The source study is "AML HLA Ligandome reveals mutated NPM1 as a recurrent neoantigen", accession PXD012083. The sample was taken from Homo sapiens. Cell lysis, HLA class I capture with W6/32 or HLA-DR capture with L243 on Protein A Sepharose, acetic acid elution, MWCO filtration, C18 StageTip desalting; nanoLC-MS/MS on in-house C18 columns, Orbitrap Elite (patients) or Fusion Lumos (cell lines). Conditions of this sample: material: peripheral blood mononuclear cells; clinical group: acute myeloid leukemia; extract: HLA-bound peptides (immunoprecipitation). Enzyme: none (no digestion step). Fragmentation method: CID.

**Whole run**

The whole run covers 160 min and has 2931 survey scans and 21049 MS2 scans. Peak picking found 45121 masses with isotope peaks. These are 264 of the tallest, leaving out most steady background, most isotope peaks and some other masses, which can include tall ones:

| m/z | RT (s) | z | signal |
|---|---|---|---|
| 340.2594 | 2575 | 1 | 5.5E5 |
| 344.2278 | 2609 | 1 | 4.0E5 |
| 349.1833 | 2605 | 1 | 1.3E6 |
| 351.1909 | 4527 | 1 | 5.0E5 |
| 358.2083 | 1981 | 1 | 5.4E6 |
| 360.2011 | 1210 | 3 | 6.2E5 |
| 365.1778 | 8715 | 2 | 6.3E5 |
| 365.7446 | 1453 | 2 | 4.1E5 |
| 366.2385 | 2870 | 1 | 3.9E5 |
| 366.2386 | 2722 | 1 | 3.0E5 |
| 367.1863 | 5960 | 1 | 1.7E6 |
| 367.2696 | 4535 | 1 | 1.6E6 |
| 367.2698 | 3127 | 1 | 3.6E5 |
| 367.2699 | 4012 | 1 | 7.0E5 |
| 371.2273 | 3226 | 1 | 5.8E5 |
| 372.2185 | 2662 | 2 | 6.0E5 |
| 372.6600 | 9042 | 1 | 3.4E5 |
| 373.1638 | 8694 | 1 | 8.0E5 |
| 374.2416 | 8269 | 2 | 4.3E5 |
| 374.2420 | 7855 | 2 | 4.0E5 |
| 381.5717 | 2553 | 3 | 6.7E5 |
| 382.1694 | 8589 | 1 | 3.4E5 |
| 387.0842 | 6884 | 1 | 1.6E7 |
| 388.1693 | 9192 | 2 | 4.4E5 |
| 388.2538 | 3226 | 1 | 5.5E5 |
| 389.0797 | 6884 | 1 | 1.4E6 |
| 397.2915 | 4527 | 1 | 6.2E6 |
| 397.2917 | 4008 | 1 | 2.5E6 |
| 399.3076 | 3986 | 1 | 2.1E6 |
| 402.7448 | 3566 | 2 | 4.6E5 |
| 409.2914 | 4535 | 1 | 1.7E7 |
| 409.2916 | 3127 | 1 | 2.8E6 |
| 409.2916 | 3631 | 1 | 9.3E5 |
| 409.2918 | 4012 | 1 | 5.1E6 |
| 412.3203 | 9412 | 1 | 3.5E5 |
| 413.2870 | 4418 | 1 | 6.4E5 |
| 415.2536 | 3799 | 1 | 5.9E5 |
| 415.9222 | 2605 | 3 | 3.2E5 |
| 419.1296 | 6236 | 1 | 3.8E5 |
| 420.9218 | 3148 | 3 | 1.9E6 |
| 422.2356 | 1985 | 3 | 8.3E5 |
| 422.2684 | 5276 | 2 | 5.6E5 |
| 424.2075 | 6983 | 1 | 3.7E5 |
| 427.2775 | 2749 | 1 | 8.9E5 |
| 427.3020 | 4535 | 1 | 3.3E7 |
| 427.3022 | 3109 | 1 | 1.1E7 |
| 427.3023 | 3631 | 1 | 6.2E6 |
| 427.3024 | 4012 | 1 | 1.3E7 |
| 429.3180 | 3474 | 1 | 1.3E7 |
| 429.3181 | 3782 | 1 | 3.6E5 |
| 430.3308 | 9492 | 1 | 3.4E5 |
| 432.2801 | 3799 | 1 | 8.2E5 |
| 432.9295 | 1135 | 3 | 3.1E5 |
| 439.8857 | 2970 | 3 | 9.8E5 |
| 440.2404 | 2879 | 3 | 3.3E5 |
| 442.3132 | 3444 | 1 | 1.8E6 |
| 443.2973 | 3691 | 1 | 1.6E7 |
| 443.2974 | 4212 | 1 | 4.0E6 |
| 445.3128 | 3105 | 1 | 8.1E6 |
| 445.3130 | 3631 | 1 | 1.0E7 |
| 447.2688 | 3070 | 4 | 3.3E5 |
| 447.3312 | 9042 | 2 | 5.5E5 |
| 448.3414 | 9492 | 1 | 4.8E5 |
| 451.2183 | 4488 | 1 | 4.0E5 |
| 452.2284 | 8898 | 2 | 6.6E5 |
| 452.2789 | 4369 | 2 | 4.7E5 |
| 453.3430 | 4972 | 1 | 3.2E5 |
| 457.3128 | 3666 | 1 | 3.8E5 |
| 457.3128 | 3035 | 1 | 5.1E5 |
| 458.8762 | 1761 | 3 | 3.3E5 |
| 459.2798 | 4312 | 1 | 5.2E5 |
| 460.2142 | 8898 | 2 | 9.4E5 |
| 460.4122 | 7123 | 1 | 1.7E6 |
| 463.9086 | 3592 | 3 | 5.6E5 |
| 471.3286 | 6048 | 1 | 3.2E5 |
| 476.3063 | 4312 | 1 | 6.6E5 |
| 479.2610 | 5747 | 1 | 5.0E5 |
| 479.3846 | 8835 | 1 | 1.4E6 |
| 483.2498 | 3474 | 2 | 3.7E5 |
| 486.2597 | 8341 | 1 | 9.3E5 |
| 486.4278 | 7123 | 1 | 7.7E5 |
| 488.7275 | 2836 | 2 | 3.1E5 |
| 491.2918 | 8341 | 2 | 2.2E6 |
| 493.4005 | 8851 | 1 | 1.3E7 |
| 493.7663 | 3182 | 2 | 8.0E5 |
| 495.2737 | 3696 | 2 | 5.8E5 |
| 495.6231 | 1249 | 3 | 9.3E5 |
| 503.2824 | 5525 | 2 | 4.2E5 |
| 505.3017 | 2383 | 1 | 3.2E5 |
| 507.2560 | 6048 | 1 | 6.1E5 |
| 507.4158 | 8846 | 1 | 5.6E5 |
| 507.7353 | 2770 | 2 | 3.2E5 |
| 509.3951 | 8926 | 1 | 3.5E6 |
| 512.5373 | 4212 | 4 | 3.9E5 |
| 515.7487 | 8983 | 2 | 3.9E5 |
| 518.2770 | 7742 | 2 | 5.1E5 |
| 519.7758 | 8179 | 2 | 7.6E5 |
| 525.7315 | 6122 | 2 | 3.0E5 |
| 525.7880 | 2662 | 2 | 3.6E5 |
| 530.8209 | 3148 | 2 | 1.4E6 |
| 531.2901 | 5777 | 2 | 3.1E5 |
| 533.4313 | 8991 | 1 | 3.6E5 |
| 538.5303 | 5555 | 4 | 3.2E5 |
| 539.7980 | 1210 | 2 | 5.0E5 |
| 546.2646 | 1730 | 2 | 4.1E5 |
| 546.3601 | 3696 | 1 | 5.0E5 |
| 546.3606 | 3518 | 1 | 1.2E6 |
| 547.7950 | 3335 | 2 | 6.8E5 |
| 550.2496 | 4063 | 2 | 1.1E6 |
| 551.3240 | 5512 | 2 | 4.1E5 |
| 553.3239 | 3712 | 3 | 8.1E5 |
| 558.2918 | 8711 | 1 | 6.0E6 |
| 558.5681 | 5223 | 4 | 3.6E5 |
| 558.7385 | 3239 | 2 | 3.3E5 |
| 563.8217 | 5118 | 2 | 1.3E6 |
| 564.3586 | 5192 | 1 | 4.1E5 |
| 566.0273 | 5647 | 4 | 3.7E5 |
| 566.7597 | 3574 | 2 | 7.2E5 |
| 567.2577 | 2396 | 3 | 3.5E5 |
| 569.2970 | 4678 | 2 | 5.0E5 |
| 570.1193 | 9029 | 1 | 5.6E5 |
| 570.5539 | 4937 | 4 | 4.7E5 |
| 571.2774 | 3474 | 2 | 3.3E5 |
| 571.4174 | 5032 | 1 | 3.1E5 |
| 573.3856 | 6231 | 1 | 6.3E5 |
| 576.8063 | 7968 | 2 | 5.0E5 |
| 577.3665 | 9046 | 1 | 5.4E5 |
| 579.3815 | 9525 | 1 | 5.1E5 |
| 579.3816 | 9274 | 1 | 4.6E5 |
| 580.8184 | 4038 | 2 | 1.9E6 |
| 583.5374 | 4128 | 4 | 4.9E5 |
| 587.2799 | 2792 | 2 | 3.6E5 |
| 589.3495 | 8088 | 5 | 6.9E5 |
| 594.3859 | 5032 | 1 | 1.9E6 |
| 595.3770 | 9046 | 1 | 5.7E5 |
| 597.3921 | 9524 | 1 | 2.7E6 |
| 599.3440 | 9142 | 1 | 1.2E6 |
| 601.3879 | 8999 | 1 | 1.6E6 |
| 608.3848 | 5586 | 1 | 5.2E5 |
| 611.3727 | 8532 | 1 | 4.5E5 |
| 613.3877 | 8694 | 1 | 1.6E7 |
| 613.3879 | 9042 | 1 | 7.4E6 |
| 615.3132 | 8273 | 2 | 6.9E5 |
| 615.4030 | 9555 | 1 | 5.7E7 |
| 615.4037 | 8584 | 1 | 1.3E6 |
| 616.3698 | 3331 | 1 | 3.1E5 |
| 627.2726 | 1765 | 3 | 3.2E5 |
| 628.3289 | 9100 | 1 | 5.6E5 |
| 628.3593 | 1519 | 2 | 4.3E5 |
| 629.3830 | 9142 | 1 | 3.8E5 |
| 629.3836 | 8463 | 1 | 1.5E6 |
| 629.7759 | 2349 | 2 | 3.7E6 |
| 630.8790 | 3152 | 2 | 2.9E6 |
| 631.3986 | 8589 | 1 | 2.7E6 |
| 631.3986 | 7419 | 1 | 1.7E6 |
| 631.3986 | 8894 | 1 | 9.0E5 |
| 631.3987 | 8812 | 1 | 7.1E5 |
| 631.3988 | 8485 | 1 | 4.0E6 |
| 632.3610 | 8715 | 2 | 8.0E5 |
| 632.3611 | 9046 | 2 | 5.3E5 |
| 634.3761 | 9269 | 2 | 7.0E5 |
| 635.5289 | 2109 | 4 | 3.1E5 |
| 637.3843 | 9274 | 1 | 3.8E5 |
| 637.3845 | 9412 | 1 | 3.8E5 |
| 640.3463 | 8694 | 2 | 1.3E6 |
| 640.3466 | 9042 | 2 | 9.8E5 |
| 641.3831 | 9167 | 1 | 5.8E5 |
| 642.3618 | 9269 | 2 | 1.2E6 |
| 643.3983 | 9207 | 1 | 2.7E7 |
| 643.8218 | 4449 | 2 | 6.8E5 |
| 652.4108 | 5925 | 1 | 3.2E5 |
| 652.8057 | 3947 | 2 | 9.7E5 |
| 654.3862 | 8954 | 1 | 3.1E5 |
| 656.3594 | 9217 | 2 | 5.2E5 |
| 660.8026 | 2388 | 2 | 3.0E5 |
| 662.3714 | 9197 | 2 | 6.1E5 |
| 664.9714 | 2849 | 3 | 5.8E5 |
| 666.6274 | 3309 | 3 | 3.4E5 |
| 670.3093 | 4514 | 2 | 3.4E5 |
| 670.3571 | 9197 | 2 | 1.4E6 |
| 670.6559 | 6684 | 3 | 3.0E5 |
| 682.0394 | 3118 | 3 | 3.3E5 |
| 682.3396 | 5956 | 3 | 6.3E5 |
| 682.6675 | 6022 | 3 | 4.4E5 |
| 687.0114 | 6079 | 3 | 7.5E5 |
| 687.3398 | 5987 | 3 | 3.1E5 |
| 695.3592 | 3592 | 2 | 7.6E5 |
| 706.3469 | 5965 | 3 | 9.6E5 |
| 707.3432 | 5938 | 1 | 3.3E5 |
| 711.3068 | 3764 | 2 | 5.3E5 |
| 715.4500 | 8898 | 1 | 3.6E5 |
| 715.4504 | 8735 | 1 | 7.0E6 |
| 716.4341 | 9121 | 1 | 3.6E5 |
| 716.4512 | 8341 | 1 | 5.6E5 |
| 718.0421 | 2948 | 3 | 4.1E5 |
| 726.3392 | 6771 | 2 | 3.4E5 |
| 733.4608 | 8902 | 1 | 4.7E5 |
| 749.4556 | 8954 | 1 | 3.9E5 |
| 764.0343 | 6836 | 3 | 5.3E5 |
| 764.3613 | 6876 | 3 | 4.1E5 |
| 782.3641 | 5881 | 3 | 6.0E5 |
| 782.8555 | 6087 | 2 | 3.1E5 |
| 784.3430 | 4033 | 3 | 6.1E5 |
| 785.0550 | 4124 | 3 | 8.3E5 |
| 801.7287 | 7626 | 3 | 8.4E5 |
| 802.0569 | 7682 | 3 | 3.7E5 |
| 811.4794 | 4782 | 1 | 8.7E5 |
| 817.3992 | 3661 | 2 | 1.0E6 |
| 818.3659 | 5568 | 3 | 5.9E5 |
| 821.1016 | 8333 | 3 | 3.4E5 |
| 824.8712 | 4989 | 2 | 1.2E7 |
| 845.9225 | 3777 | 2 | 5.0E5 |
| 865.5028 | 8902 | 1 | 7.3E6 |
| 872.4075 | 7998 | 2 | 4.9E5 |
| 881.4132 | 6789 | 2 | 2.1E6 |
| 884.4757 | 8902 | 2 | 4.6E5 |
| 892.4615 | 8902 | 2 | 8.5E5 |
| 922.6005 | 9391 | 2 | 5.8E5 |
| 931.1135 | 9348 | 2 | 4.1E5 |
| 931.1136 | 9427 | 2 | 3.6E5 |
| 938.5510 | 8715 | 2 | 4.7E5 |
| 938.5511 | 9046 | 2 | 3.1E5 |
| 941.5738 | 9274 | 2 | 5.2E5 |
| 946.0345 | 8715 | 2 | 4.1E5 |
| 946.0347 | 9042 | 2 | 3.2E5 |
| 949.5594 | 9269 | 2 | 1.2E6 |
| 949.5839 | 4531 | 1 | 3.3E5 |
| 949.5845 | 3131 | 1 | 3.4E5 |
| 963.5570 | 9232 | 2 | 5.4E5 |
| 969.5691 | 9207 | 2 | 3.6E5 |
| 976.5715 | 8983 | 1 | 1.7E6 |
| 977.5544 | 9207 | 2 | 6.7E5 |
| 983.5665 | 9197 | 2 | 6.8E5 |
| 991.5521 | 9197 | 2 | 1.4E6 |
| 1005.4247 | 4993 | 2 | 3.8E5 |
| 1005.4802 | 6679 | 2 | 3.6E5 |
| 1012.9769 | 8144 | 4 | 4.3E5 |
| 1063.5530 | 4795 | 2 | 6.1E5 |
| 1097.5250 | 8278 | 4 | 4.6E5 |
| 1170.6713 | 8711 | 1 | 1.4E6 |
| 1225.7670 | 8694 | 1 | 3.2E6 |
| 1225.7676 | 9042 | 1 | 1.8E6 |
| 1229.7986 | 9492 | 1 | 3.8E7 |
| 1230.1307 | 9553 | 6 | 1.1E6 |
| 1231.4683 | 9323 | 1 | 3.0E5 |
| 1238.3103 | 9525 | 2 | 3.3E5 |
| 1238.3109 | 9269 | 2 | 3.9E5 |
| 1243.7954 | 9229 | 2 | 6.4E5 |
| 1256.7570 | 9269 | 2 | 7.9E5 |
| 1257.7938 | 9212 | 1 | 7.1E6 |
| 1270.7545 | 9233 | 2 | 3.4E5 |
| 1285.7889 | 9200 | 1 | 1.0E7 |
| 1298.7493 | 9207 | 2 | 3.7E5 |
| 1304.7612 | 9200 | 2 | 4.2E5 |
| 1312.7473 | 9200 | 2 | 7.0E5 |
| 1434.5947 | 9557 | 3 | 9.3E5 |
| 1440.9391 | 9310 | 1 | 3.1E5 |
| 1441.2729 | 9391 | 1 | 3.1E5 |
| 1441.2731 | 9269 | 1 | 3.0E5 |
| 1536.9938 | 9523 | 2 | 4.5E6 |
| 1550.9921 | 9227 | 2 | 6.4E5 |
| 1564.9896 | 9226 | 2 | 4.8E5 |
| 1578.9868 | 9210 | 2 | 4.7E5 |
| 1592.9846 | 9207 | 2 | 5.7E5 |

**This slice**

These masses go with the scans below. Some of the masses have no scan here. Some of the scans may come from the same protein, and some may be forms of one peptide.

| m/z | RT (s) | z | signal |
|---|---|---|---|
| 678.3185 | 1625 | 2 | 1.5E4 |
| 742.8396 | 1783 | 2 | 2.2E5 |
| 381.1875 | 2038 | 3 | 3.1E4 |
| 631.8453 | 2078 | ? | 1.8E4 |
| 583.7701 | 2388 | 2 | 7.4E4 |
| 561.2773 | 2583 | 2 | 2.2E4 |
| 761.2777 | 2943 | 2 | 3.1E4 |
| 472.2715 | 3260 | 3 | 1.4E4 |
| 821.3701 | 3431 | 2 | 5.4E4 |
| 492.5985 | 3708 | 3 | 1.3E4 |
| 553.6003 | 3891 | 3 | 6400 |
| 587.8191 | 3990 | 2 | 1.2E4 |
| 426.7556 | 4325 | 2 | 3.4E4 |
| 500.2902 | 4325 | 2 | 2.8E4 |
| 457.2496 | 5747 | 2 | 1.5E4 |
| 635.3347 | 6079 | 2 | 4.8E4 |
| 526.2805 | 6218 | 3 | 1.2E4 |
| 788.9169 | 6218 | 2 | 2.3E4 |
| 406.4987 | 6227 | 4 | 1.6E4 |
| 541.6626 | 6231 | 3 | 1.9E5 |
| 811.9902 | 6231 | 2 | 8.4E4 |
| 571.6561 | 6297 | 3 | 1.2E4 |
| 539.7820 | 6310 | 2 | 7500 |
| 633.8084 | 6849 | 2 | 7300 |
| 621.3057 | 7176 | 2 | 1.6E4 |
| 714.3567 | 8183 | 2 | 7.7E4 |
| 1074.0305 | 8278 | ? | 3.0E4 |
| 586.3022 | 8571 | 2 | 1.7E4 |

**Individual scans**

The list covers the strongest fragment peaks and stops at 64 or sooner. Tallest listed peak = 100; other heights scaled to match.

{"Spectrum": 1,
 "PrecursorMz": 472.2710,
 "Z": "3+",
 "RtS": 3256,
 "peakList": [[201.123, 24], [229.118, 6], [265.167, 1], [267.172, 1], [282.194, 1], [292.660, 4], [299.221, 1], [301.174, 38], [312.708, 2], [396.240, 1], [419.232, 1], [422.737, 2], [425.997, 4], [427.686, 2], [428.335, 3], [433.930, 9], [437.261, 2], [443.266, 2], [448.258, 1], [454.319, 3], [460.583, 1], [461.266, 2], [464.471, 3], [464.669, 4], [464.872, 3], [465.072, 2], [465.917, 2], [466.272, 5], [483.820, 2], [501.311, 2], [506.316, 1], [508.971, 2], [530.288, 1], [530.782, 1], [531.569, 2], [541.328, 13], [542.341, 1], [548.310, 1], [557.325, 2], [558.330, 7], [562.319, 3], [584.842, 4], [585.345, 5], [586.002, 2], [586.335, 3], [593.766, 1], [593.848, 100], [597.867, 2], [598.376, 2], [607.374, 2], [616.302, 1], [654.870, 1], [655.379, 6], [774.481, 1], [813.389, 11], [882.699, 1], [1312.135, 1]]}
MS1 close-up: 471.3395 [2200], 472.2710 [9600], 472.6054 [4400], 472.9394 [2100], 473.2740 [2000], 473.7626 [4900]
What each peak is: y7+ = 774.481, y9++ +AR = 501.311, y10++ +N = 558.330, y11++ +A = 593.848, y12+++ +I = 433.930, b2+ +DI = 229.118, b10++ = 541.328, b11++ +I = 597.867, b12++ +D = 655.379, y5-H2O+ = 557.325, y11-H2O++ = 584.842, y11-NH3++ = 585.345, a2+ = 201.123, p-H2O+++ = 466.272
Likeliest peptide: DIANARAKKLIDS
Certainty: 0.99
From: Synaptosomal-associated protein 23 (SNAP23, O00161)

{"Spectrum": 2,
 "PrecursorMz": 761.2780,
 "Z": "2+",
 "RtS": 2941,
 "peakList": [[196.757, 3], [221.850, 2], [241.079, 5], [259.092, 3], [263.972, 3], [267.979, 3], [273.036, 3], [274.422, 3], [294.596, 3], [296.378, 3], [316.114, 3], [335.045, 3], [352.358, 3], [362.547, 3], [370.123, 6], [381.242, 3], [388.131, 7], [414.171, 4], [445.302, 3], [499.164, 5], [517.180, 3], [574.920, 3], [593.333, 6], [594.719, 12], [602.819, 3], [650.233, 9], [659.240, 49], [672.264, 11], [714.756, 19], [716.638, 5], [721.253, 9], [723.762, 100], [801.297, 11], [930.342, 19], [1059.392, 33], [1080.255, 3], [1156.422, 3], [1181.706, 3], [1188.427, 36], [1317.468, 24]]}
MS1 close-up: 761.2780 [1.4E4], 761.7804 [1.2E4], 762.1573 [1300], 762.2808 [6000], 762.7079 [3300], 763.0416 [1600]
What each peak is: y6+ = 721.253, b3+ +HFE = 414.171, b5+ +EE = 672.264, b6+ +E = 801.297, b7+ +E = 930.342, b8+ +E = 1059.392, b9+ +E = 1188.427, b9++ = 594.719, b10+ +E = 1317.468, b10++ = 659.240, b11++ +E = 723.762, y3-H2O+ = 316.114, b10-H2O++ = 650.233, b11-H2O++ = 714.756, internal-EE-H2O = 241.079, internal-EE = 259.092, internal-EEE-H2O = 370.123, internal-EEE = 388.131, internal-EEEE = 517.180
Likeliest peptide: HFEEEEEEEEEG
Certainty: 0.99
From: NAD kinase (NADK, O95544)

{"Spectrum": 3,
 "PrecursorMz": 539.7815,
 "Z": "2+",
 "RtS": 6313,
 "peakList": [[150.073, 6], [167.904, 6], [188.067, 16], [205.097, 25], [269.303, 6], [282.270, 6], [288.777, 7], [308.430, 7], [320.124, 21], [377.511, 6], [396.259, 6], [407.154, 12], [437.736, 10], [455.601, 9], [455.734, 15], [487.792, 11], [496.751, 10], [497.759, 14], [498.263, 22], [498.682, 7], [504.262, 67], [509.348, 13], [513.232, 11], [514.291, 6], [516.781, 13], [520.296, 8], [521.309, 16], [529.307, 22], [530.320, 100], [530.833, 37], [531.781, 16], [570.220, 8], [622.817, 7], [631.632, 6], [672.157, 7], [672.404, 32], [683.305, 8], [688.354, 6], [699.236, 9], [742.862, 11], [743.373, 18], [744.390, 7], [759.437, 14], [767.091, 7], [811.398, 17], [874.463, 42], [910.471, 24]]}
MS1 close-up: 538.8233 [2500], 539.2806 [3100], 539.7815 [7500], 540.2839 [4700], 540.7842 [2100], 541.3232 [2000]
What each peak is: y1+ +W = 205.097, y2+ +D = 320.124, y3+ +S = 407.154, y4+ +Y = 570.220, y5+ +L = 683.305, y6+ +K = 811.398, y7+ +V = 910.471, y7++ = 455.734, y8++ +P = 504.262, b4+ = 396.259, b5+ +L = 509.348, b6+ +Y = 672.404, b7+ +S = 759.437, b8+ +D = 874.463, b8++ = 437.736
Likeliest peptide: APVKLYSDW
Certainty: 0.99
From: Protein-arginine deiminase type-4 (PADI4, Q9UM07)

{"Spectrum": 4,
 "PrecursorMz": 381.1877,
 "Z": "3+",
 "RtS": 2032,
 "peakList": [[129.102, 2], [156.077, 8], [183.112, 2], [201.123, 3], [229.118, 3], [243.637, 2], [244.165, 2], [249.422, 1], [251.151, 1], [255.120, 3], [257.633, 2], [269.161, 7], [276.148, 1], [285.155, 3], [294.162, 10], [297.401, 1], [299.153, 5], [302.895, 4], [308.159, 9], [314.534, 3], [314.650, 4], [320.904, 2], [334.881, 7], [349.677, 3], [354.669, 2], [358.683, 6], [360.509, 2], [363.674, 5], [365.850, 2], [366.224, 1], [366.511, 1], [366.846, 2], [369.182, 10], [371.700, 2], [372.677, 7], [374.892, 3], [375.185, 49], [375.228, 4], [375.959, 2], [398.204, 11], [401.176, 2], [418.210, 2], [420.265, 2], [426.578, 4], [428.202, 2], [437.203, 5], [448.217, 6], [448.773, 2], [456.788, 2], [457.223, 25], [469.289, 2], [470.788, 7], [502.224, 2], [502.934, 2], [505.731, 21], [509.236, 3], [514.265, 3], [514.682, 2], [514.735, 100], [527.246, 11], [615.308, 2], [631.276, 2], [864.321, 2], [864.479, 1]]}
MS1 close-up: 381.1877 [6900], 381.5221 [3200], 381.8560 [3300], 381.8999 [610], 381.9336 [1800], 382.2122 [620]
What each peak is: y1+ +H = 156.077, y2+ +L = 269.161, y3+ +E = 398.204, y4+ +E = 527.246, y5++ +T = 314.650, y7++ +RE = 457.223, y8++ +D = 514.735, b2+ +LD = 229.118, b4+ +RE = 514.265, b4++ = 257.633, b5+ +T = 615.308, b5++ = 308.159, b6++ +E = 372.677, b7++ +E = 437.203, y2-H2O+ = 251.151, y4-H2O+ = 509.236, y4-H2O++ = 255.120, y7-H2O++ = 448.217, y8-H2O++ = 505.731, b5-H2O++ = 299.153, b6-H2O++ = 363.674, b7-H2O++ = 428.202, a2+ = 201.123, p-H2O+++ = 375.185, internal-DRE = 401.176, internal-DRET = 502.224
Likeliest peptide: LDRETEELH
Certainty: 0.99
From: Endothelial differentiation-related factor 1 (EDF1, O60869)

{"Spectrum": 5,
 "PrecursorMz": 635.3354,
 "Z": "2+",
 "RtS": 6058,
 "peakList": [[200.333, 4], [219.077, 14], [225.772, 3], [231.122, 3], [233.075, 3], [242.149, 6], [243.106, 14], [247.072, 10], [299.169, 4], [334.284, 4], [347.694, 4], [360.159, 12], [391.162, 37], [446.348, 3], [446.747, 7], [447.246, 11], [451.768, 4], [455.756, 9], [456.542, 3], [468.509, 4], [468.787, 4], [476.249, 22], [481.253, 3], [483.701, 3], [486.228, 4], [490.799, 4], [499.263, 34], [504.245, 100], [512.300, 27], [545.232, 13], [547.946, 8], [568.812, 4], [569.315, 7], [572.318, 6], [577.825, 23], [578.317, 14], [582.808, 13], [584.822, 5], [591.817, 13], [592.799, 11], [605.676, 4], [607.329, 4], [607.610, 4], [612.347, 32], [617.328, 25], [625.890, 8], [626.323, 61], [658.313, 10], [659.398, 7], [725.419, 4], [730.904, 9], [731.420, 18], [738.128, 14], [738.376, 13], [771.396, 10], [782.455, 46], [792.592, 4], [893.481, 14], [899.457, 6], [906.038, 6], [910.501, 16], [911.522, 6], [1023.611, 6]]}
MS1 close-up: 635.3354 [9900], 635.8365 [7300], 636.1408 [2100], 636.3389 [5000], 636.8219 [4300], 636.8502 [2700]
What each peak is: y2+ +HS = 243.106, y5+ +GAK = 499.263, y6+ +I = 612.347, y7+ +I = 725.419, y8+ +G = 782.455, y9+ +Q = 910.501, y9++ = 455.756, y10+ +L = 1023.611, y10++ = 512.300, y11++ +M = 577.825, b2+ +DM = 247.072, b3+ +L = 360.159, b5+ +QG = 545.232, b6+ +I = 658.313, b7+ +I = 771.396, b9+ +GA = 899.457, b11++ +KH = 582.808, y5-H2O+ = 481.253, y9-NH3+ = 893.481, y9-H2O++ = 446.747, y9-NH3++ = 447.246, y11-H2O++ = 568.812, y11-NH3++ = 569.315, a2+ = 219.077, p-H2O++ = 626.323, internal-LQ = 242.149, internal-LQG = 299.169
Likeliest peptide: DMLQGIIGAKHS
Certainty: 0.99
From: Stomatin (STOM, P27105)

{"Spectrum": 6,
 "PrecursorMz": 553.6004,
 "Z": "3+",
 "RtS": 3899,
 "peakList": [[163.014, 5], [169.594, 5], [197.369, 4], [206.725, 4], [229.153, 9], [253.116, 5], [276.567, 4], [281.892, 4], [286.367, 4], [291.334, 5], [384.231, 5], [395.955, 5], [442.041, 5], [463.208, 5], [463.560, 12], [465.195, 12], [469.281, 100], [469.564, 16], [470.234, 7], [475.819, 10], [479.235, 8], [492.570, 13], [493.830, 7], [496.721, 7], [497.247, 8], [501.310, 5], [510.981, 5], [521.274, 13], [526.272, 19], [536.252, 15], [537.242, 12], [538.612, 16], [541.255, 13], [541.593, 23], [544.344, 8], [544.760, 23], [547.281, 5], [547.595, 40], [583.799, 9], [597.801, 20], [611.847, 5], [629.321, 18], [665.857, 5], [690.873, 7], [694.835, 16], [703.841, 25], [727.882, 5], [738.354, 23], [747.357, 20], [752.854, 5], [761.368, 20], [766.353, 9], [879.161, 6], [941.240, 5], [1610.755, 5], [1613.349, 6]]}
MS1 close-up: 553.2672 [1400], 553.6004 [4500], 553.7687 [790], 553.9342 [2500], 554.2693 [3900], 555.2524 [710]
What each peak is: y2+ +SF = 253.116, y4+ +PD = 465.195, y13++ = 761.368, b8++ = 463.208, b9++ +R = 541.255, b10++ +L = 597.801, b12++ +PD = 703.841, b13++ +S = 747.357, y13-NH3++ = 752.854, b12-H2O++ = 694.835, b13-H2O++ = 738.354, p-H2O+++ = 547.595
Likeliest peptide: HTRDSEAQRLPDSF
Certainty: 0.90
From: Stomatin (STOM, P27105)

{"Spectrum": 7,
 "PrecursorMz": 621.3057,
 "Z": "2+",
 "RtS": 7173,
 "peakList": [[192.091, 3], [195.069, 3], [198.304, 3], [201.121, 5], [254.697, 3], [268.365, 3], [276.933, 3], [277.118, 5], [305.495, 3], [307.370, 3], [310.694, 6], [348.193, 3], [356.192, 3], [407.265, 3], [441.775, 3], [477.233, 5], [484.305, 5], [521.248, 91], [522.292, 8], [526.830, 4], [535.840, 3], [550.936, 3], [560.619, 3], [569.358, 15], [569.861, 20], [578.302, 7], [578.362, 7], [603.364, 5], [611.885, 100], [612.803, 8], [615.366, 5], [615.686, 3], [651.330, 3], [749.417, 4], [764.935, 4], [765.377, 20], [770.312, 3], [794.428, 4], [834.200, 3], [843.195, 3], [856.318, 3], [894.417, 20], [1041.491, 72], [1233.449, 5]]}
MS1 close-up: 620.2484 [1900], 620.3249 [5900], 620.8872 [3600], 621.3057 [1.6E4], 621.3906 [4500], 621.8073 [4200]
What each peak is: y3+ +FLK = 407.265, y4+ +D = 522.292, y5+ +E = 651.330, y6+ +N = 765.377, y7+ +E = 894.417, y8+ +F = 1041.491, y8++ = 521.248, b2+ +SI = 201.121, b3+ +F = 348.193, b4+ +E = 477.233, internal-FE = 277.118
Likeliest peptide: SIFENEDFLK
Certainty: 0.99
From: Protein-arginine deiminase type-4 (PADI4, Q9UM07)

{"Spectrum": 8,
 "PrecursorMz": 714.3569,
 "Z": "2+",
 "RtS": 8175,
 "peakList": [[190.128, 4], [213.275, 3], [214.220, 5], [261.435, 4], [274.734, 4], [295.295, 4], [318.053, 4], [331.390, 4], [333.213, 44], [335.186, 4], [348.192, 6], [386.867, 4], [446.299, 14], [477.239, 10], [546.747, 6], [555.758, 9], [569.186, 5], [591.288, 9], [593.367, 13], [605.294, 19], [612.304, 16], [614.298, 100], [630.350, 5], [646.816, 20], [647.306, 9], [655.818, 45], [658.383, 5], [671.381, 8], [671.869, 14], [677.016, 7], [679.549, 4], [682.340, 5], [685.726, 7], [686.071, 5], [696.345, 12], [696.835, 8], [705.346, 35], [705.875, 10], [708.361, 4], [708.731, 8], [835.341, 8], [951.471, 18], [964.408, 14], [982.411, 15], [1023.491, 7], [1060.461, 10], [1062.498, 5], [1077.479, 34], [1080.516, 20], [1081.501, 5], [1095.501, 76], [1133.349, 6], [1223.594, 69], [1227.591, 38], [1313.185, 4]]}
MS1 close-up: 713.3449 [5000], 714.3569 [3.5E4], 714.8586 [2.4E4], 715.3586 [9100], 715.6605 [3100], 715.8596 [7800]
Against scan 7, this peptide measures about 186.10 Da heavier. Shared peaks include scan 7's b3+ and b4+. Moved by the same mass, divided by the ion's charge: that scan's y3+ to 593.367 (y5+ here), y6+ to 951.471 (y8+ here), y7+ to 1080.516 (y9+ here), y8+ to 1227.591 (y10+ here), y8++ to 614.298 (y10++ here).
What each peak is: y3+ +KSV = 333.213, y4+ +L = 446.299, y5+ +F = 593.367, y8+ +NED = 951.471, y9+ +E = 1080.516, y10+ +F = 1227.591, y10++ = 614.298, b3+ +SIF = 348.192, b4+ +E = 477.239, b7+ +NED = 835.341, b8+ +F = 982.411, b9+ +L = 1095.501, b10+ +K = 1223.594, b10++ = 612.304, b11++ +S = 655.818, y9-H2O+ = 1062.498, y10-H2O++ = 605.294, b8-H2O+ = 964.408, b9-H2O+ = 1077.479, b11-H2O++ = 646.816, b11-NH3++ = 647.306, p-H2O++ = 705.346
Likeliest peptide: SIFENEDFLKSV
Certainty: 0.99
From: Protein-arginine deiminase type-4 (PADI4, Q9UM07)

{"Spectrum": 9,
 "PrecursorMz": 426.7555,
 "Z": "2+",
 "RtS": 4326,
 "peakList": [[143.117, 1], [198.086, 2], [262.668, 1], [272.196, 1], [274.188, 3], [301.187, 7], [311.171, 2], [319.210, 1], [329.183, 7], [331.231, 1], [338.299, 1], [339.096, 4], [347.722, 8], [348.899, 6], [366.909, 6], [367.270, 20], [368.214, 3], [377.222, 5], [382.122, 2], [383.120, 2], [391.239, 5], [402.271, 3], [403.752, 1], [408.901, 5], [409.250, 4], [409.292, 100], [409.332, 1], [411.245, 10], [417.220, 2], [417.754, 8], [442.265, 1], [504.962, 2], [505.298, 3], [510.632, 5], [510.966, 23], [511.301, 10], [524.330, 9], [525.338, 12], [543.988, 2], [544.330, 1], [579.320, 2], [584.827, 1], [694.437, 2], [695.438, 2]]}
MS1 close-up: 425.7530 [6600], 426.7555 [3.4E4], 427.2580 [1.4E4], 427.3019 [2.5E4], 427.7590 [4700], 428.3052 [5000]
What each peak is: y2+ +RV = 274.188, y3+ +H = 411.245, y4+ +I = 524.330, y4++ = 262.668, y5++ +L = 319.210, y6+ +G = 694.437, y6++ = 347.722, y7++ +S = 391.239, b4+ = 329.183, b5+ +I = 442.265, b6+ +H = 579.320, b7++ +R = 368.214, b3-H2O+ = 198.086, b4-H2O+ = 311.171, a4+ = 301.187, p-H2O++ = 417.754
Likeliest peptide: ASGLIHRV
Certainty: 0.99
From: Dolichyl-diphosphooligosaccharide--protein glycosyltransferase subunit KCP2 (KRTCAP2, Q8N6L1)

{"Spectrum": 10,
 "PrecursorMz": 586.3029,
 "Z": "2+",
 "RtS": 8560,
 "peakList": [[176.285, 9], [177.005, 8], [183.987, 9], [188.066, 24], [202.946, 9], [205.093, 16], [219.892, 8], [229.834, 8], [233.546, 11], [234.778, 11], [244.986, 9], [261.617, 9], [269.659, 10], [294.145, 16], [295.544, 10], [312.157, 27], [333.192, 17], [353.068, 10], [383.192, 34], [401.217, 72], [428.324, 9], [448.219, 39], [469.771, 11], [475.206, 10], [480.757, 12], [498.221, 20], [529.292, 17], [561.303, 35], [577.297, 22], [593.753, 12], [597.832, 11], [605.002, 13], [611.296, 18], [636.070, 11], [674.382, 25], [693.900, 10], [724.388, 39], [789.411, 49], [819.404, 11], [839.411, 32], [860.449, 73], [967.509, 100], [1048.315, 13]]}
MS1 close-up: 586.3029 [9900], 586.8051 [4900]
What each peak is: y1+ +W = 205.093, y2+ +K = 333.192, y3+ +D = 448.219, y4+ +L = 561.303, y5+ +L = 674.382, y6+ +D = 789.411, y7+ +A = 860.449, b3+ +DPV = 312.157, b4+ +A = 383.192, b5+ +D = 498.221, b6+ +L = 611.296, b7+ +L = 724.388, b8+ +D = 839.411, b9+ +K = 967.509, b3-H2O+ = 294.145, p-H2O++ = 577.297
Likeliest peptide: DPVADLLDKW
Certainty: 0.99
From: Carboxy-terminal domain RNA polymerase II polypeptide A small phosphatase 1 (CTDSP1, Q9GZU7)

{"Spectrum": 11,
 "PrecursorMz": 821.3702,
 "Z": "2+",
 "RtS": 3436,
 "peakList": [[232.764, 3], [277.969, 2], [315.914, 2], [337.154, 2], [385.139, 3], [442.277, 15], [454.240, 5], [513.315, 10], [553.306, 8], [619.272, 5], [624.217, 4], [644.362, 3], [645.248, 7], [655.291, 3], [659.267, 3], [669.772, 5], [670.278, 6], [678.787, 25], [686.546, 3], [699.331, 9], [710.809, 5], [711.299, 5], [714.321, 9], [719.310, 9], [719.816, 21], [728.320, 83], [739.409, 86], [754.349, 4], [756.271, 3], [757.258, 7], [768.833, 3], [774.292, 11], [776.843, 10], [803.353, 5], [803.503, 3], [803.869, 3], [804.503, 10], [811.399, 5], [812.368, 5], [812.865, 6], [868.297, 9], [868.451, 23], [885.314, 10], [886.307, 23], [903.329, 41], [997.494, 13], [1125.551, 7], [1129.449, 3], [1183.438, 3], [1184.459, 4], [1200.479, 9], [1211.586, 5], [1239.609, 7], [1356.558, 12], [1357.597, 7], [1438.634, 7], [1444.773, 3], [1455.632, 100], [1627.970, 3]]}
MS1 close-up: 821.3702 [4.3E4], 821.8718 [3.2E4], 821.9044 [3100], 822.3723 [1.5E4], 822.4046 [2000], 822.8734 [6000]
What each peak is: y4+ = 442.277, y5+ +A = 513.315, y7+ +PE = 739.409, y8+ +E = 868.451, y9+ +E = 997.494, y10+ +Q = 1125.551, y11+ +N = 1239.609, y13++ +SA = 699.331, b6+ = 645.248, b7+ +E = 774.292, b8+ +E = 903.329, b12+ = 1356.558, b12++ = 678.787, b13+ +V = 1455.632, b13++ = 728.320, b14++ +P = 776.843, b4-H2O+ = 385.139, b7-H2O+ = 756.271, b7-NH3+ = 757.258, b8-H2O+ = 885.314, b8-NH3+ = 886.307, b11-NH3+ = 1183.438, b12-NH3++ = 670.278, b13-H2O++ = 719.310, b13-NH3++ = 719.816, p-H2O++ = 812.368, p-NH3++ = 812.865, internal-PEAR = 454.240, internal-PEARV = 553.306
Likeliest peptide: DESANQEEPEARVPA
Certainty: 0.99
From: Vasodilator-stimulated phosphoprotein (VASP, P50552)

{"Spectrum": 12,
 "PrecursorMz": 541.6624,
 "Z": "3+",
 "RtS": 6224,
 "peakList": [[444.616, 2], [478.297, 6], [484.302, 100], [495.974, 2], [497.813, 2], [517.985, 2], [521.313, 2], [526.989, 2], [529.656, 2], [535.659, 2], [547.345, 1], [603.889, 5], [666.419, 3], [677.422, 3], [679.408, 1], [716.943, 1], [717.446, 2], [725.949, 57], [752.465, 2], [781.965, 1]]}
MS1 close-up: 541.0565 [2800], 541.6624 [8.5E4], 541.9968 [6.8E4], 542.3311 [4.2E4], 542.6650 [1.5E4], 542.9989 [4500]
What each peak is: y8++ = 497.813, y9++ +V = 547.345, y10++ +L = 603.889, y11++ +F = 677.422, y12++ +P = 725.949, y12+++ = 484.302, y13+++ +T = 517.985, b13++ = 752.465, y12-H2O++ = 716.943, b12-H2O++ = 679.408, p-H2O+++ = 535.659, y12-H2O++ M+1 = 717.446
Likeliest peptide: ATPFLVVRHQLLKT
Certainty: 0.90
From: Cytochrome c oxidase subunit 7C, mitochondrial (COX7C, P15954)

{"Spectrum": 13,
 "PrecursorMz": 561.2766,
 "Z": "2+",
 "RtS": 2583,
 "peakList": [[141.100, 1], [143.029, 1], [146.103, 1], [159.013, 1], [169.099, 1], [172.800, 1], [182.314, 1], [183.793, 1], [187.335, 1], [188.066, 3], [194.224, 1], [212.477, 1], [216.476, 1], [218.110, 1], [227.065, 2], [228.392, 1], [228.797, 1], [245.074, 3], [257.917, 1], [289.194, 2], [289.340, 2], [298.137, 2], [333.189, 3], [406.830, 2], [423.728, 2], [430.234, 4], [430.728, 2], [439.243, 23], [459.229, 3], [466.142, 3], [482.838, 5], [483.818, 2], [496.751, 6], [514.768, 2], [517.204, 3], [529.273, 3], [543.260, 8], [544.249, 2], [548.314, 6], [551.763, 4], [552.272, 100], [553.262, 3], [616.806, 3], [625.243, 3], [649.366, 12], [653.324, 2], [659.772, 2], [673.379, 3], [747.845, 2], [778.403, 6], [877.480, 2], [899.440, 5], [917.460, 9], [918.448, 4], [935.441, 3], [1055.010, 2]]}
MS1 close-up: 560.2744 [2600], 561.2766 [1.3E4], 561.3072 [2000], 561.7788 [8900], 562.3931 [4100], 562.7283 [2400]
What each peak is: y2+ +KW = 333.189, y4+ +SK = 548.314, y5+ +T = 649.366, y6+ +E = 778.403, y7+ +V = 877.480, y7++ = 439.243, y8++ +D = 496.751, b2+ +ED = 245.074, b8++ = 459.229, y7-H2O++ = 430.234, y7-NH3++ = 430.728, b2-H2O+ = 227.065, b8-H2O+ = 899.440, p-H2O++ = 552.272
Likeliest peptide: EDVETSKKW
Certainty: 0.99
From: Endothelial differentiation-related factor 1 (EDF1, O60869)

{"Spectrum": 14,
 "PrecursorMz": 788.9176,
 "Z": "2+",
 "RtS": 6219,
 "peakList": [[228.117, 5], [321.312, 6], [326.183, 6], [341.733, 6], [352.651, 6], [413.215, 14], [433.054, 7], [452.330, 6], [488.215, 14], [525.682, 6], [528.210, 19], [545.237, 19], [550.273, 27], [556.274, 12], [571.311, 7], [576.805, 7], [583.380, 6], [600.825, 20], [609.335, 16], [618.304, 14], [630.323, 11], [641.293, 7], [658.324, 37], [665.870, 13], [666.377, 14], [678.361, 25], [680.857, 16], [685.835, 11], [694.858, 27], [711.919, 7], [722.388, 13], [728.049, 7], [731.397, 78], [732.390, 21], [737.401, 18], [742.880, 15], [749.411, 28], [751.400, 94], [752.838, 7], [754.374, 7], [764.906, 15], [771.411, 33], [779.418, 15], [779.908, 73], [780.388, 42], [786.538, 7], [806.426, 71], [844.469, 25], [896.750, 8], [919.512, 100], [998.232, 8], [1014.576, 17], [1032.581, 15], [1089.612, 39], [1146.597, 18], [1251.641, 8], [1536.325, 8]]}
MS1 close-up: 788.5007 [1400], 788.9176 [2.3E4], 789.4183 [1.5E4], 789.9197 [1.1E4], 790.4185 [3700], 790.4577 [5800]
Against scan 5, the neutral mass is about 307.16 Da heavier. The peaks in common include scan 5's b5+, b6+ and b7+. Moved by the same mass: that scan's y2+ to 550.273 (y5+ here), y5+ to 806.426 (y8+ here), y6+ to 919.512 (y9+ here), y7+ to 1032.581 (y10+ here), y8+ to 1089.612 (y11+ here).
What each peak is: y3+ +HLG = 326.183, y4+ +S = 413.215, y5+ +H = 550.273, y6+ +K = 678.361, y7+ +A = 749.411, y8+ +G = 806.426, y9+ +I = 919.512, y10+ +I = 1032.581, y11+ +G = 1089.612, y12++ +Q = 609.335, y13++ +L = 665.870, y14++ +M = 731.397, b4+ = 488.215, b5+ +G = 545.237, b6+ +I = 658.324, b7+ +I = 771.411, b12+ = 1251.641, b13++ +H = 694.858, b14++ +L = 751.400, y7-NH3+ = 732.390, y10-H2O+ = 1014.576, y12-NH3++ = 600.825, y14-H2O++ = 722.388, b5-NH3+ = 528.210, b6-NH3+ = 641.293, b7-NH3+ = 754.374, b11-H2O+ = 1146.597, b14-NH3++ = 742.880, a6+ = 630.323, p-H2O++ = 779.908, y13++ M+1 = 666.377
Likeliest peptide: DMLQGIIGAKHSHLG
Certainty: 0.99
From: Stomatin (STOM, P27105)

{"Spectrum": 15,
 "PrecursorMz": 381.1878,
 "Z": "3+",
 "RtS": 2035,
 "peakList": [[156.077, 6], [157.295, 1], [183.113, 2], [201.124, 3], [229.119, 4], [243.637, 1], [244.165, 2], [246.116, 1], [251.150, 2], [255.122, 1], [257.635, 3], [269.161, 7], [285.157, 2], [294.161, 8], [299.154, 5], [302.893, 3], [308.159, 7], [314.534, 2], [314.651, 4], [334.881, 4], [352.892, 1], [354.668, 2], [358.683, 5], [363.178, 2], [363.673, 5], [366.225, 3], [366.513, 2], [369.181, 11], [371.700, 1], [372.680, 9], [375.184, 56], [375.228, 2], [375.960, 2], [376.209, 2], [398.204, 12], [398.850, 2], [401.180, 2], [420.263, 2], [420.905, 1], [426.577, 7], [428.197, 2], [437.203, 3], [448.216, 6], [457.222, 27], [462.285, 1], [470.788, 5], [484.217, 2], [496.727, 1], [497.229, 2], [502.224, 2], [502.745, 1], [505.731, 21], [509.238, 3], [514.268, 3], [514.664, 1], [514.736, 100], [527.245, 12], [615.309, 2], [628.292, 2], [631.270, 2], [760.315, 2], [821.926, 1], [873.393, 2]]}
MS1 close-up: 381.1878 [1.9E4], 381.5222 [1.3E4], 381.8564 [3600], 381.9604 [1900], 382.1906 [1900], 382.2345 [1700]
Same precursor as scan 4 and at about the same time. The peaks in common include that scan's b7++, y1+, y2+, y3+, y4+, y5++, y7++ and y8++.
What each peak is: y1+ +H = 156.077, y2+ +L = 269.161, y3+ +E = 398.204, y4+ +E = 527.245, y5+ +T = 628.292, y5++ = 314.651, y7++ +RE = 457.222, y8++ +D = 514.736, b2+ +LD = 229.119, b4+ +RE = 514.268, b4++ = 257.635, b5+ +T = 615.309, b5++ = 308.159, b6++ +E = 372.680, b7+ +E = 873.393, b7++ = 437.203, y2-H2O+ = 251.150, y4-H2O+ = 509.238, y4-H2O++ = 255.122, y7-H2O++ = 448.216, y8-H2O++ = 505.731, b4-NH3+ = 497.229, b5-H2O++ = 299.154, b6-H2O++ = 363.673, b7-H2O++ = 428.197, a2+ = 201.124, p-H2O+++ = 375.184, internal-DRE = 401.180, internal-DRET = 502.224
Likeliest peptide: LDRETEELH
Certainty: 0.99
From: Endothelial differentiation-related factor 1 (EDF1, O60869)

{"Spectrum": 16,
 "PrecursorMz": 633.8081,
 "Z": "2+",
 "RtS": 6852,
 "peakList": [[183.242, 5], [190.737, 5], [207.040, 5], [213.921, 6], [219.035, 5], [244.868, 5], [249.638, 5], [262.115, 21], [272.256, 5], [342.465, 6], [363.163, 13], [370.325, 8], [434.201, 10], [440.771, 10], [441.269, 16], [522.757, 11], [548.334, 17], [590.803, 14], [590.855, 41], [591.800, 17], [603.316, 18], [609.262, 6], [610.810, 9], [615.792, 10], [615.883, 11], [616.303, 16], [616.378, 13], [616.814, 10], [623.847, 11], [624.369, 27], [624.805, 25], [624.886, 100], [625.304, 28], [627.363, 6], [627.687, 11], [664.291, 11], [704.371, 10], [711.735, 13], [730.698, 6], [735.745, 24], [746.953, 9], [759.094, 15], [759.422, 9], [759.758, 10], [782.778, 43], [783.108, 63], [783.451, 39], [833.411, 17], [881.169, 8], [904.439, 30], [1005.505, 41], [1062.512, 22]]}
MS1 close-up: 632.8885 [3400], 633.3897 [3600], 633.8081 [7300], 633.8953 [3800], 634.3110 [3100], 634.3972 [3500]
What each peak is: y2+ +GW = 262.115, y3+ +T = 363.163, y4+ +A = 434.201, y6+ +TE = 664.291, b5+ = 603.316, b6+ +T = 704.371, b7+ +E = 833.411, b8+ +A = 904.439, b9+ +T = 1005.505, b10+ +G = 1062.512, b10-H2O++ = 522.757, p-H2O++ = 624.805, p-NH3++ = 625.304
Likeliest peptide: RELGFTEATGW
Certainty: 0.99
From: Lysyl oxidase homolog 3 (LOXL3, P58215)

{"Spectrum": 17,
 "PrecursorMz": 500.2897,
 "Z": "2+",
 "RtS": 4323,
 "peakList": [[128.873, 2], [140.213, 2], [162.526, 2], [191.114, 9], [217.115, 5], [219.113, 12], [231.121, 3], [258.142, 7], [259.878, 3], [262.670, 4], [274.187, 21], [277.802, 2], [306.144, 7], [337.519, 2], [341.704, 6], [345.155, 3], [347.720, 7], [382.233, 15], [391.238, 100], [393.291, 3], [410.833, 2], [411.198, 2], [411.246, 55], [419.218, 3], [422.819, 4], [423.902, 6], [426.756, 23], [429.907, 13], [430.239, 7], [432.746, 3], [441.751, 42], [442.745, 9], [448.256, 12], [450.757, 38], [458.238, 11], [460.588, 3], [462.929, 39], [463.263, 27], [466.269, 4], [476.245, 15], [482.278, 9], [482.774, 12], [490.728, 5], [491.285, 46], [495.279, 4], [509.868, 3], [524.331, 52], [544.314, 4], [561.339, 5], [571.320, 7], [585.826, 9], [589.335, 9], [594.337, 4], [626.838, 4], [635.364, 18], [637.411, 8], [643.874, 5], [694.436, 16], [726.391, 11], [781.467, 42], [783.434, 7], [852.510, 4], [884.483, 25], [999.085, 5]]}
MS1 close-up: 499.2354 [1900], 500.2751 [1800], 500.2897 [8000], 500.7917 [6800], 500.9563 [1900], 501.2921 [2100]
Compared with scan 9, the neutral mass is about 147.07 Da heavier. Recurring here: that scan's y2+, y3+, y4+, y4++, y6+, y6++ and y7++. Moved by the same mass, divided by the ion's charge: that scan's b4+ to 476.245 (b5+ here), b5+ to 589.335 (b6+ here), b6+ to 726.391 (b7+ here), b7++ to 441.751 (b8++ here).
What each peak is: y2+ +RV = 274.187, y3+ +H = 411.246, y4+ +I = 524.331, y4++ = 262.670, y5+ +L = 637.411, y6+ +G = 694.436, y6++ = 347.720, y7+ +S = 781.467, y7++ = 391.238, y8+ +A = 852.510, y8++ = 426.756, b2+ +FA = 219.113, b3+ +S = 306.144, b5+ +GL = 476.245, b6+ +I = 589.335, b7+ +H = 726.391, b8++ +R = 441.751, y7-H2O++ = 382.233, b4-H2O+ = 345.155, b5-H2O+ = 458.238, b6-H2O+ = 571.320, b8-H2O++ = 432.746, a5+ = 448.256, a6+ = 561.339, p-H2O++ = 491.285
Likeliest peptide: FASGLIHRV
Certainty: 0.99
From: Dolichyl-diphosphooligosaccharide--protein glycosyltransferase subunit KCP2 (KRTCAP2, Q8N6L1)

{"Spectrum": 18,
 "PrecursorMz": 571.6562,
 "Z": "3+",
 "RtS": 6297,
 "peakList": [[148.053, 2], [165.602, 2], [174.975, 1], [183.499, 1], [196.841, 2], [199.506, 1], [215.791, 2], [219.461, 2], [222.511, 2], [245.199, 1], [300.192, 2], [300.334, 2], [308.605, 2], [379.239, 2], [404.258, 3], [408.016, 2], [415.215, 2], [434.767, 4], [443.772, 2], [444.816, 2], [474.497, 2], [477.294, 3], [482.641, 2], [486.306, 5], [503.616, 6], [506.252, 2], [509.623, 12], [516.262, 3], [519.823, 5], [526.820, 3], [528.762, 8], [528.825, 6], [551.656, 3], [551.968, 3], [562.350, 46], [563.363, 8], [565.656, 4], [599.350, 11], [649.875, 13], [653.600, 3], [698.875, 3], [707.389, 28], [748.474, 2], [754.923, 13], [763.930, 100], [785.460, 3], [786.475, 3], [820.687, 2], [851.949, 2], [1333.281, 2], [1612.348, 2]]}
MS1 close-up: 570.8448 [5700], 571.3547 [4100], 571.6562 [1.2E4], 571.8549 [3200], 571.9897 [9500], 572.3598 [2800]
What each peak is: y11++ = 599.350, y12++ +T = 649.875, y13++ +D = 707.389, y14++ +I = 763.930, y14+++ = 509.623, b3+ +SVI = 300.192, b4+ +D = 415.215, b5+ +T = 516.262, y13-NH3++ = 698.875, y14-H2O++ = 754.923, p-H2O+++ = 565.656
Likeliest peptide: SVIDTPGILSGEKQRI
Certainty: 0.90
From: EH domain-containing protein 3 (EHD3, Q9NZN3)

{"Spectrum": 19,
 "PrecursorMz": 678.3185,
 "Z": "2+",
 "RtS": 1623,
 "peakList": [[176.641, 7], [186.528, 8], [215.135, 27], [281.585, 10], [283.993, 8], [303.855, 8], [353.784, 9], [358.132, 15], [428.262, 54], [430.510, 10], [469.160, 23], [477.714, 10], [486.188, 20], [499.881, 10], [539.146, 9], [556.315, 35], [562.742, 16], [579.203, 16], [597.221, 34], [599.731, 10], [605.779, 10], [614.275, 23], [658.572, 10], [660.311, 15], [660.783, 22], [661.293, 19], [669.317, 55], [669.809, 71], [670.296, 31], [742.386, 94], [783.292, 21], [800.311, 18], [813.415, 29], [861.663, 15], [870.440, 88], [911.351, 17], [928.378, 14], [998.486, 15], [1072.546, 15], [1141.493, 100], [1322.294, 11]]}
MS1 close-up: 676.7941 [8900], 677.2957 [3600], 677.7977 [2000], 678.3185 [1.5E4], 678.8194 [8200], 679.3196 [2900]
What each peak is: y2+ +PV = 215.135, y4+ +GR = 428.262, y5+ +Q = 556.315, y7+ +GE = 742.386, y8+ +A = 813.415, y9+ +G = 870.440, y10+ +Q = 998.486, y12++ +DN = 614.275, b4+ = 358.132, b5+ +Q = 486.188, b9+ = 800.311, b10+ +Q = 928.378, b12+ +GR = 1141.493, y12-NH3++ = 605.779, b5-NH3+ = 469.160, b7-NH3+ = 597.221, b9-NH3+ = 783.292, b10-NH3+ = 911.351, b12-NH3++ = 562.742, p-H2O++ = 669.317, p-NH3++ = 669.809
Likeliest peptide: GADNQGAGEQGRPV
Certainty: 0.99
From: Y-box-binding protein 1 (YBX1, P67809)

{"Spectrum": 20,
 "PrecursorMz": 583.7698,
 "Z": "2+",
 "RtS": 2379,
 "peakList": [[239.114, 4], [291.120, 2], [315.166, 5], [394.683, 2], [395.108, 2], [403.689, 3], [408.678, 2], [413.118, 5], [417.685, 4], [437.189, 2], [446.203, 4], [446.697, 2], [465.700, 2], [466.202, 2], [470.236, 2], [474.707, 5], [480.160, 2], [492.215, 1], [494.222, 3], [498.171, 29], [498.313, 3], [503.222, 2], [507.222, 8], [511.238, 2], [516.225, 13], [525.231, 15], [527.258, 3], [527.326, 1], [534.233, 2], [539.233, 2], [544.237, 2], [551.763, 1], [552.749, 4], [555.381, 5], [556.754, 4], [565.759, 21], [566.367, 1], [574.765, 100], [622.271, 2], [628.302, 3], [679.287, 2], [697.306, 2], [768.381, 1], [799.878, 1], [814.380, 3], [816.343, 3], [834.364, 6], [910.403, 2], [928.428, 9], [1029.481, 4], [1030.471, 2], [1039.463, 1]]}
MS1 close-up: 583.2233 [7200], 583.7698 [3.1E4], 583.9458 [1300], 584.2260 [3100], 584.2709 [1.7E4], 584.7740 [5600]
What each peak is: y5+ = 470.236, y6+ +G = 527.258, y7+ +T = 628.302, y8+ +W = 814.380, y9+ +N = 928.428, y10+ +T = 1029.481, b2+ +HT = 239.114, b4+ +NW = 539.233, b6+ +TG = 697.306, b7+ +H = 834.364, b7++ = 417.685, b9++ +GG = 474.707, b10++ +T = 525.231, y4-H2O+ = 315.166, b5-H2O+ = 622.271, b7-H2O++ = 408.678, b8-H2O++ = 437.189, b9-H2O++ = 465.700, b10-H2O++ = 516.225, a4+ = 511.238, p-H2O++ = 574.765, internal-TNWT = 503.222, b9-H2O++ M+1 = 466.202
Likeliest peptide: HTNWTGHGGTV
Certainty: 0.99
From: 6-phosphogluconate dehydrogenase, decarboxylating (PGD, P52209)

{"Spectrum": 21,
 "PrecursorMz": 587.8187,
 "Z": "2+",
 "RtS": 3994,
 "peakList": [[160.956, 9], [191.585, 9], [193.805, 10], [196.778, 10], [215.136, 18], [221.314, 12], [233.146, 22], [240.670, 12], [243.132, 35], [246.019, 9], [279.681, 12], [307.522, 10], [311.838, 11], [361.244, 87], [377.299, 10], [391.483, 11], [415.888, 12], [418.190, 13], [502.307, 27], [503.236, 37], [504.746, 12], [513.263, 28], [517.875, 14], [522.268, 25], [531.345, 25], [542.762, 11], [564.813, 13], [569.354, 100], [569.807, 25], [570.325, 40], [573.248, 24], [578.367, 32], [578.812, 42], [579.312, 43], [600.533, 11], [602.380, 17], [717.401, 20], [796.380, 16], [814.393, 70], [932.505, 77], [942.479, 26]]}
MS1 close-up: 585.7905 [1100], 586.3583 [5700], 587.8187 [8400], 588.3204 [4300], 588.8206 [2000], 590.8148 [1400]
What each peak is: y2+ +TI = 233.146, y3+ +K = 361.244, y5+ +GI = 531.345, y6+ +A = 602.380, y7+ +D = 717.401, y9+ +SQ = 932.505, b2+ +IE = 243.132, b5+ +SQD = 573.248, b8+ +AGI = 814.393, b9+ +K = 942.479, b10++ +T = 522.268, b8-H2O+ = 796.380, b10-H2O++ = 513.263, a2+ = 215.136, p-H2O++ = 578.812, p-NH3++ = 579.312
Likeliest peptide: IESQDAGIKTI
Certainty: 0.99
From: Synaptosomal-associated protein 23 (SNAP23, O00161)

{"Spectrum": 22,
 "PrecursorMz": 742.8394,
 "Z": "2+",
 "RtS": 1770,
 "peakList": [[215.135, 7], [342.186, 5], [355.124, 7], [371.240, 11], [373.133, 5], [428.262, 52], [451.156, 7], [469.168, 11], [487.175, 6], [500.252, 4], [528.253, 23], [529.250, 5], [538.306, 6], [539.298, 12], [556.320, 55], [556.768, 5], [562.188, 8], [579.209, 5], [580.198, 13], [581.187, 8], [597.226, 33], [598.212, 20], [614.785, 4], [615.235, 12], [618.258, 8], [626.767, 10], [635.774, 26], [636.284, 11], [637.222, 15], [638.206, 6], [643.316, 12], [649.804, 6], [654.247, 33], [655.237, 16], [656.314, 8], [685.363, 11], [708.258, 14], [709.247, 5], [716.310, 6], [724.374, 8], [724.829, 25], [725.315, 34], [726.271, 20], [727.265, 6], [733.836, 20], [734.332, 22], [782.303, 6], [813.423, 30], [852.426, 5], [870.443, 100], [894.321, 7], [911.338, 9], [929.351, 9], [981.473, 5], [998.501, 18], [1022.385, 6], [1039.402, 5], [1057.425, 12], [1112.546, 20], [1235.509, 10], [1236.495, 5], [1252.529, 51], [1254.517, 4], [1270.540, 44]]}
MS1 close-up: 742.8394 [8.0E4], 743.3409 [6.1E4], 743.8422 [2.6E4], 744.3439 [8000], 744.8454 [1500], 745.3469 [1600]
Relative to scan 19, the neutral mass is about 129.04 Da heavier. The peaks in common include that scan's y2+, y4+, y5+, y8+, y9+ and y10+. Shifted by that mass: that scan's b4+ to 487.175 (b5+ here), b5+ to 615.235 (b6+ here), b9+ to 929.351 (b10+ here), b10+ to 1057.425 (b11+ here), b12+ to 1270.540 (b13+ here).
What each peak is: y2+ +PV = 215.135, y3+ +R = 371.240, y4+ +G = 428.262, y5+ +Q = 556.320, y6+ +E = 685.363, y8+ +AG = 813.423, y9+ +G = 870.443, y10+ +Q = 998.501, y11+ +N = 1112.546, y11++ = 556.768, y13++ +AD = 649.804, b4+ = 373.133, b5+ +N = 487.175, b6+ +Q = 615.235, b10+ = 929.351, b11+ +Q = 1057.425, b13+ +GR = 1270.540, b13++ = 635.774, y5-NH3+ = 539.298, y7-H2O+ = 724.374, y9-H2O+ = 852.426, y10-NH3+ = 981.473, b4-H2O+ = 355.124, b5-H2O+ = 469.168, b6-H2O+ = 597.226, b6-NH3+ = 598.212, b7-H2O+ = 654.247, b7-NH3+ = 655.237, b8-NH3+ = 726.271, b9-H2O+ = 782.303, b10-H2O+ = 911.338, b11-H2O+ = 1039.402, b13-H2O+ = 1252.529, b13-H2O++ = 626.767, p-H2O++ = 733.836, p-NH3++ = 734.332, internal-QGR = 342.186
Likeliest peptide: EGADNQGAGEQGRPV
Certainty: 0.99
From: Y-box-binding protein 1 (YBX1, P67809)

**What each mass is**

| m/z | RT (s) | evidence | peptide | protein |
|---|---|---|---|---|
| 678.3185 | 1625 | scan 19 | GADNQGAGEQGRPV | YBX1 |
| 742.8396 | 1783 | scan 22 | EGADNQGAGEQGRPV | YBX1 |
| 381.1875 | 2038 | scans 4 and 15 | LDRETEELH | EDF1 |
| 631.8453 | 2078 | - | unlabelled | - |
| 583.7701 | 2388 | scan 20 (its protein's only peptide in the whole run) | HTNWTGHGGTV | PGD (rests on one peptide) |
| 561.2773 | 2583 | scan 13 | EDVETSKKW | EDF1 |
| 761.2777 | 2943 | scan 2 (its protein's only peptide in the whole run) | HFEEEEEEEEEG | NADK (rests on one peptide) |
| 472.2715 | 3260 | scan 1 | DIANARAKKLIDS | SNAP23 |
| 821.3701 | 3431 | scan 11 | DESANQEEPEARVPA | VASP |
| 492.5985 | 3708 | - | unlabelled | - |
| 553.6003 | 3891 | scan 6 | HTRDSEAQRLPDSF | STOM |
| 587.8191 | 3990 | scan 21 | IESQDAGIKTI | SNAP23 |
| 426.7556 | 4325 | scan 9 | ASGLIHRV | KRTCAP2 |
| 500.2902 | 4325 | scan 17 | FASGLIHRV | KRTCAP2 |
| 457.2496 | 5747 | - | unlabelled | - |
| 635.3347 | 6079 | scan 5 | DMLQGIIGAKHS | STOM |
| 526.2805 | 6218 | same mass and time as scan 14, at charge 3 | DMLQGIIGAKHSHLG | STOM |
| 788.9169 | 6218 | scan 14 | DMLQGIIGAKHSHLG | STOM |
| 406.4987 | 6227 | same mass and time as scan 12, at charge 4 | ATPFLVVRHQLLKT | COX7C |
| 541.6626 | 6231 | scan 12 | ATPFLVVRHQLLKT | COX7C |
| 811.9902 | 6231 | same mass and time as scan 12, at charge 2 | ATPFLVVRHQLLKT | COX7C |
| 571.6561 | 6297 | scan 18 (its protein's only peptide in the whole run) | SVIDTPGILSGEKQRI | EHD3 (rests on one peptide) |
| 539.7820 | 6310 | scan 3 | APVKLYSDW | PADI4 |
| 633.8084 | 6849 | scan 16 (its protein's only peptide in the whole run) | RELGFTEATGW | LOXL3 (rests on one peptide) |
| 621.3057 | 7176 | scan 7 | SIFENEDFLK | PADI4 |
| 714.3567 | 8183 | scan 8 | SIFENEDFLKSV | PADI4 |
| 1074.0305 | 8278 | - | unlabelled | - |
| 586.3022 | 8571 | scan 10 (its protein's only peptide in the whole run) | DPVADLLDKW | CTDSP1 (rests on one peptide) |

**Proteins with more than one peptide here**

- Scans 1 and 21: 2 peptides of Synaptosomal-associated protein 23 (SNAP23, O00161). These scans cover residues 32-42 and 199-211 of its 211 residues.
- Scans 3, 7 and 8: 3 peptides of Protein-arginine deiminase type-4 (PADI4, Q9UM07). These scans cover residues 312-323 and 458-466 of its 663 residues.
- Scans 4, 13 and 15: 2 peptides of Endothelial differentiation-related factor 1 (EDF1, O60869). These scans cover residues 36-44 and 61-69 of its 148 residues.
- Scans 5, 6 and 14: 3 peptides of Stomatin (STOM, P27105). These scans cover residues 6-19 and 274-288 of its 288 residues.
- Scans 9 and 17: 2 peptides of Dolichyl-diphosphooligosaccharide--protein glycosyltransferase subunit KCP2 (KRTCAP2, Q8N6L1). These scans cover residues 84-92 of its 136 residues.
- Scans 19 and 22: 2 peptides of Y-box-binding protein 1 (YBX1, P67809). These scans cover residues 219-233 of its 324 residues.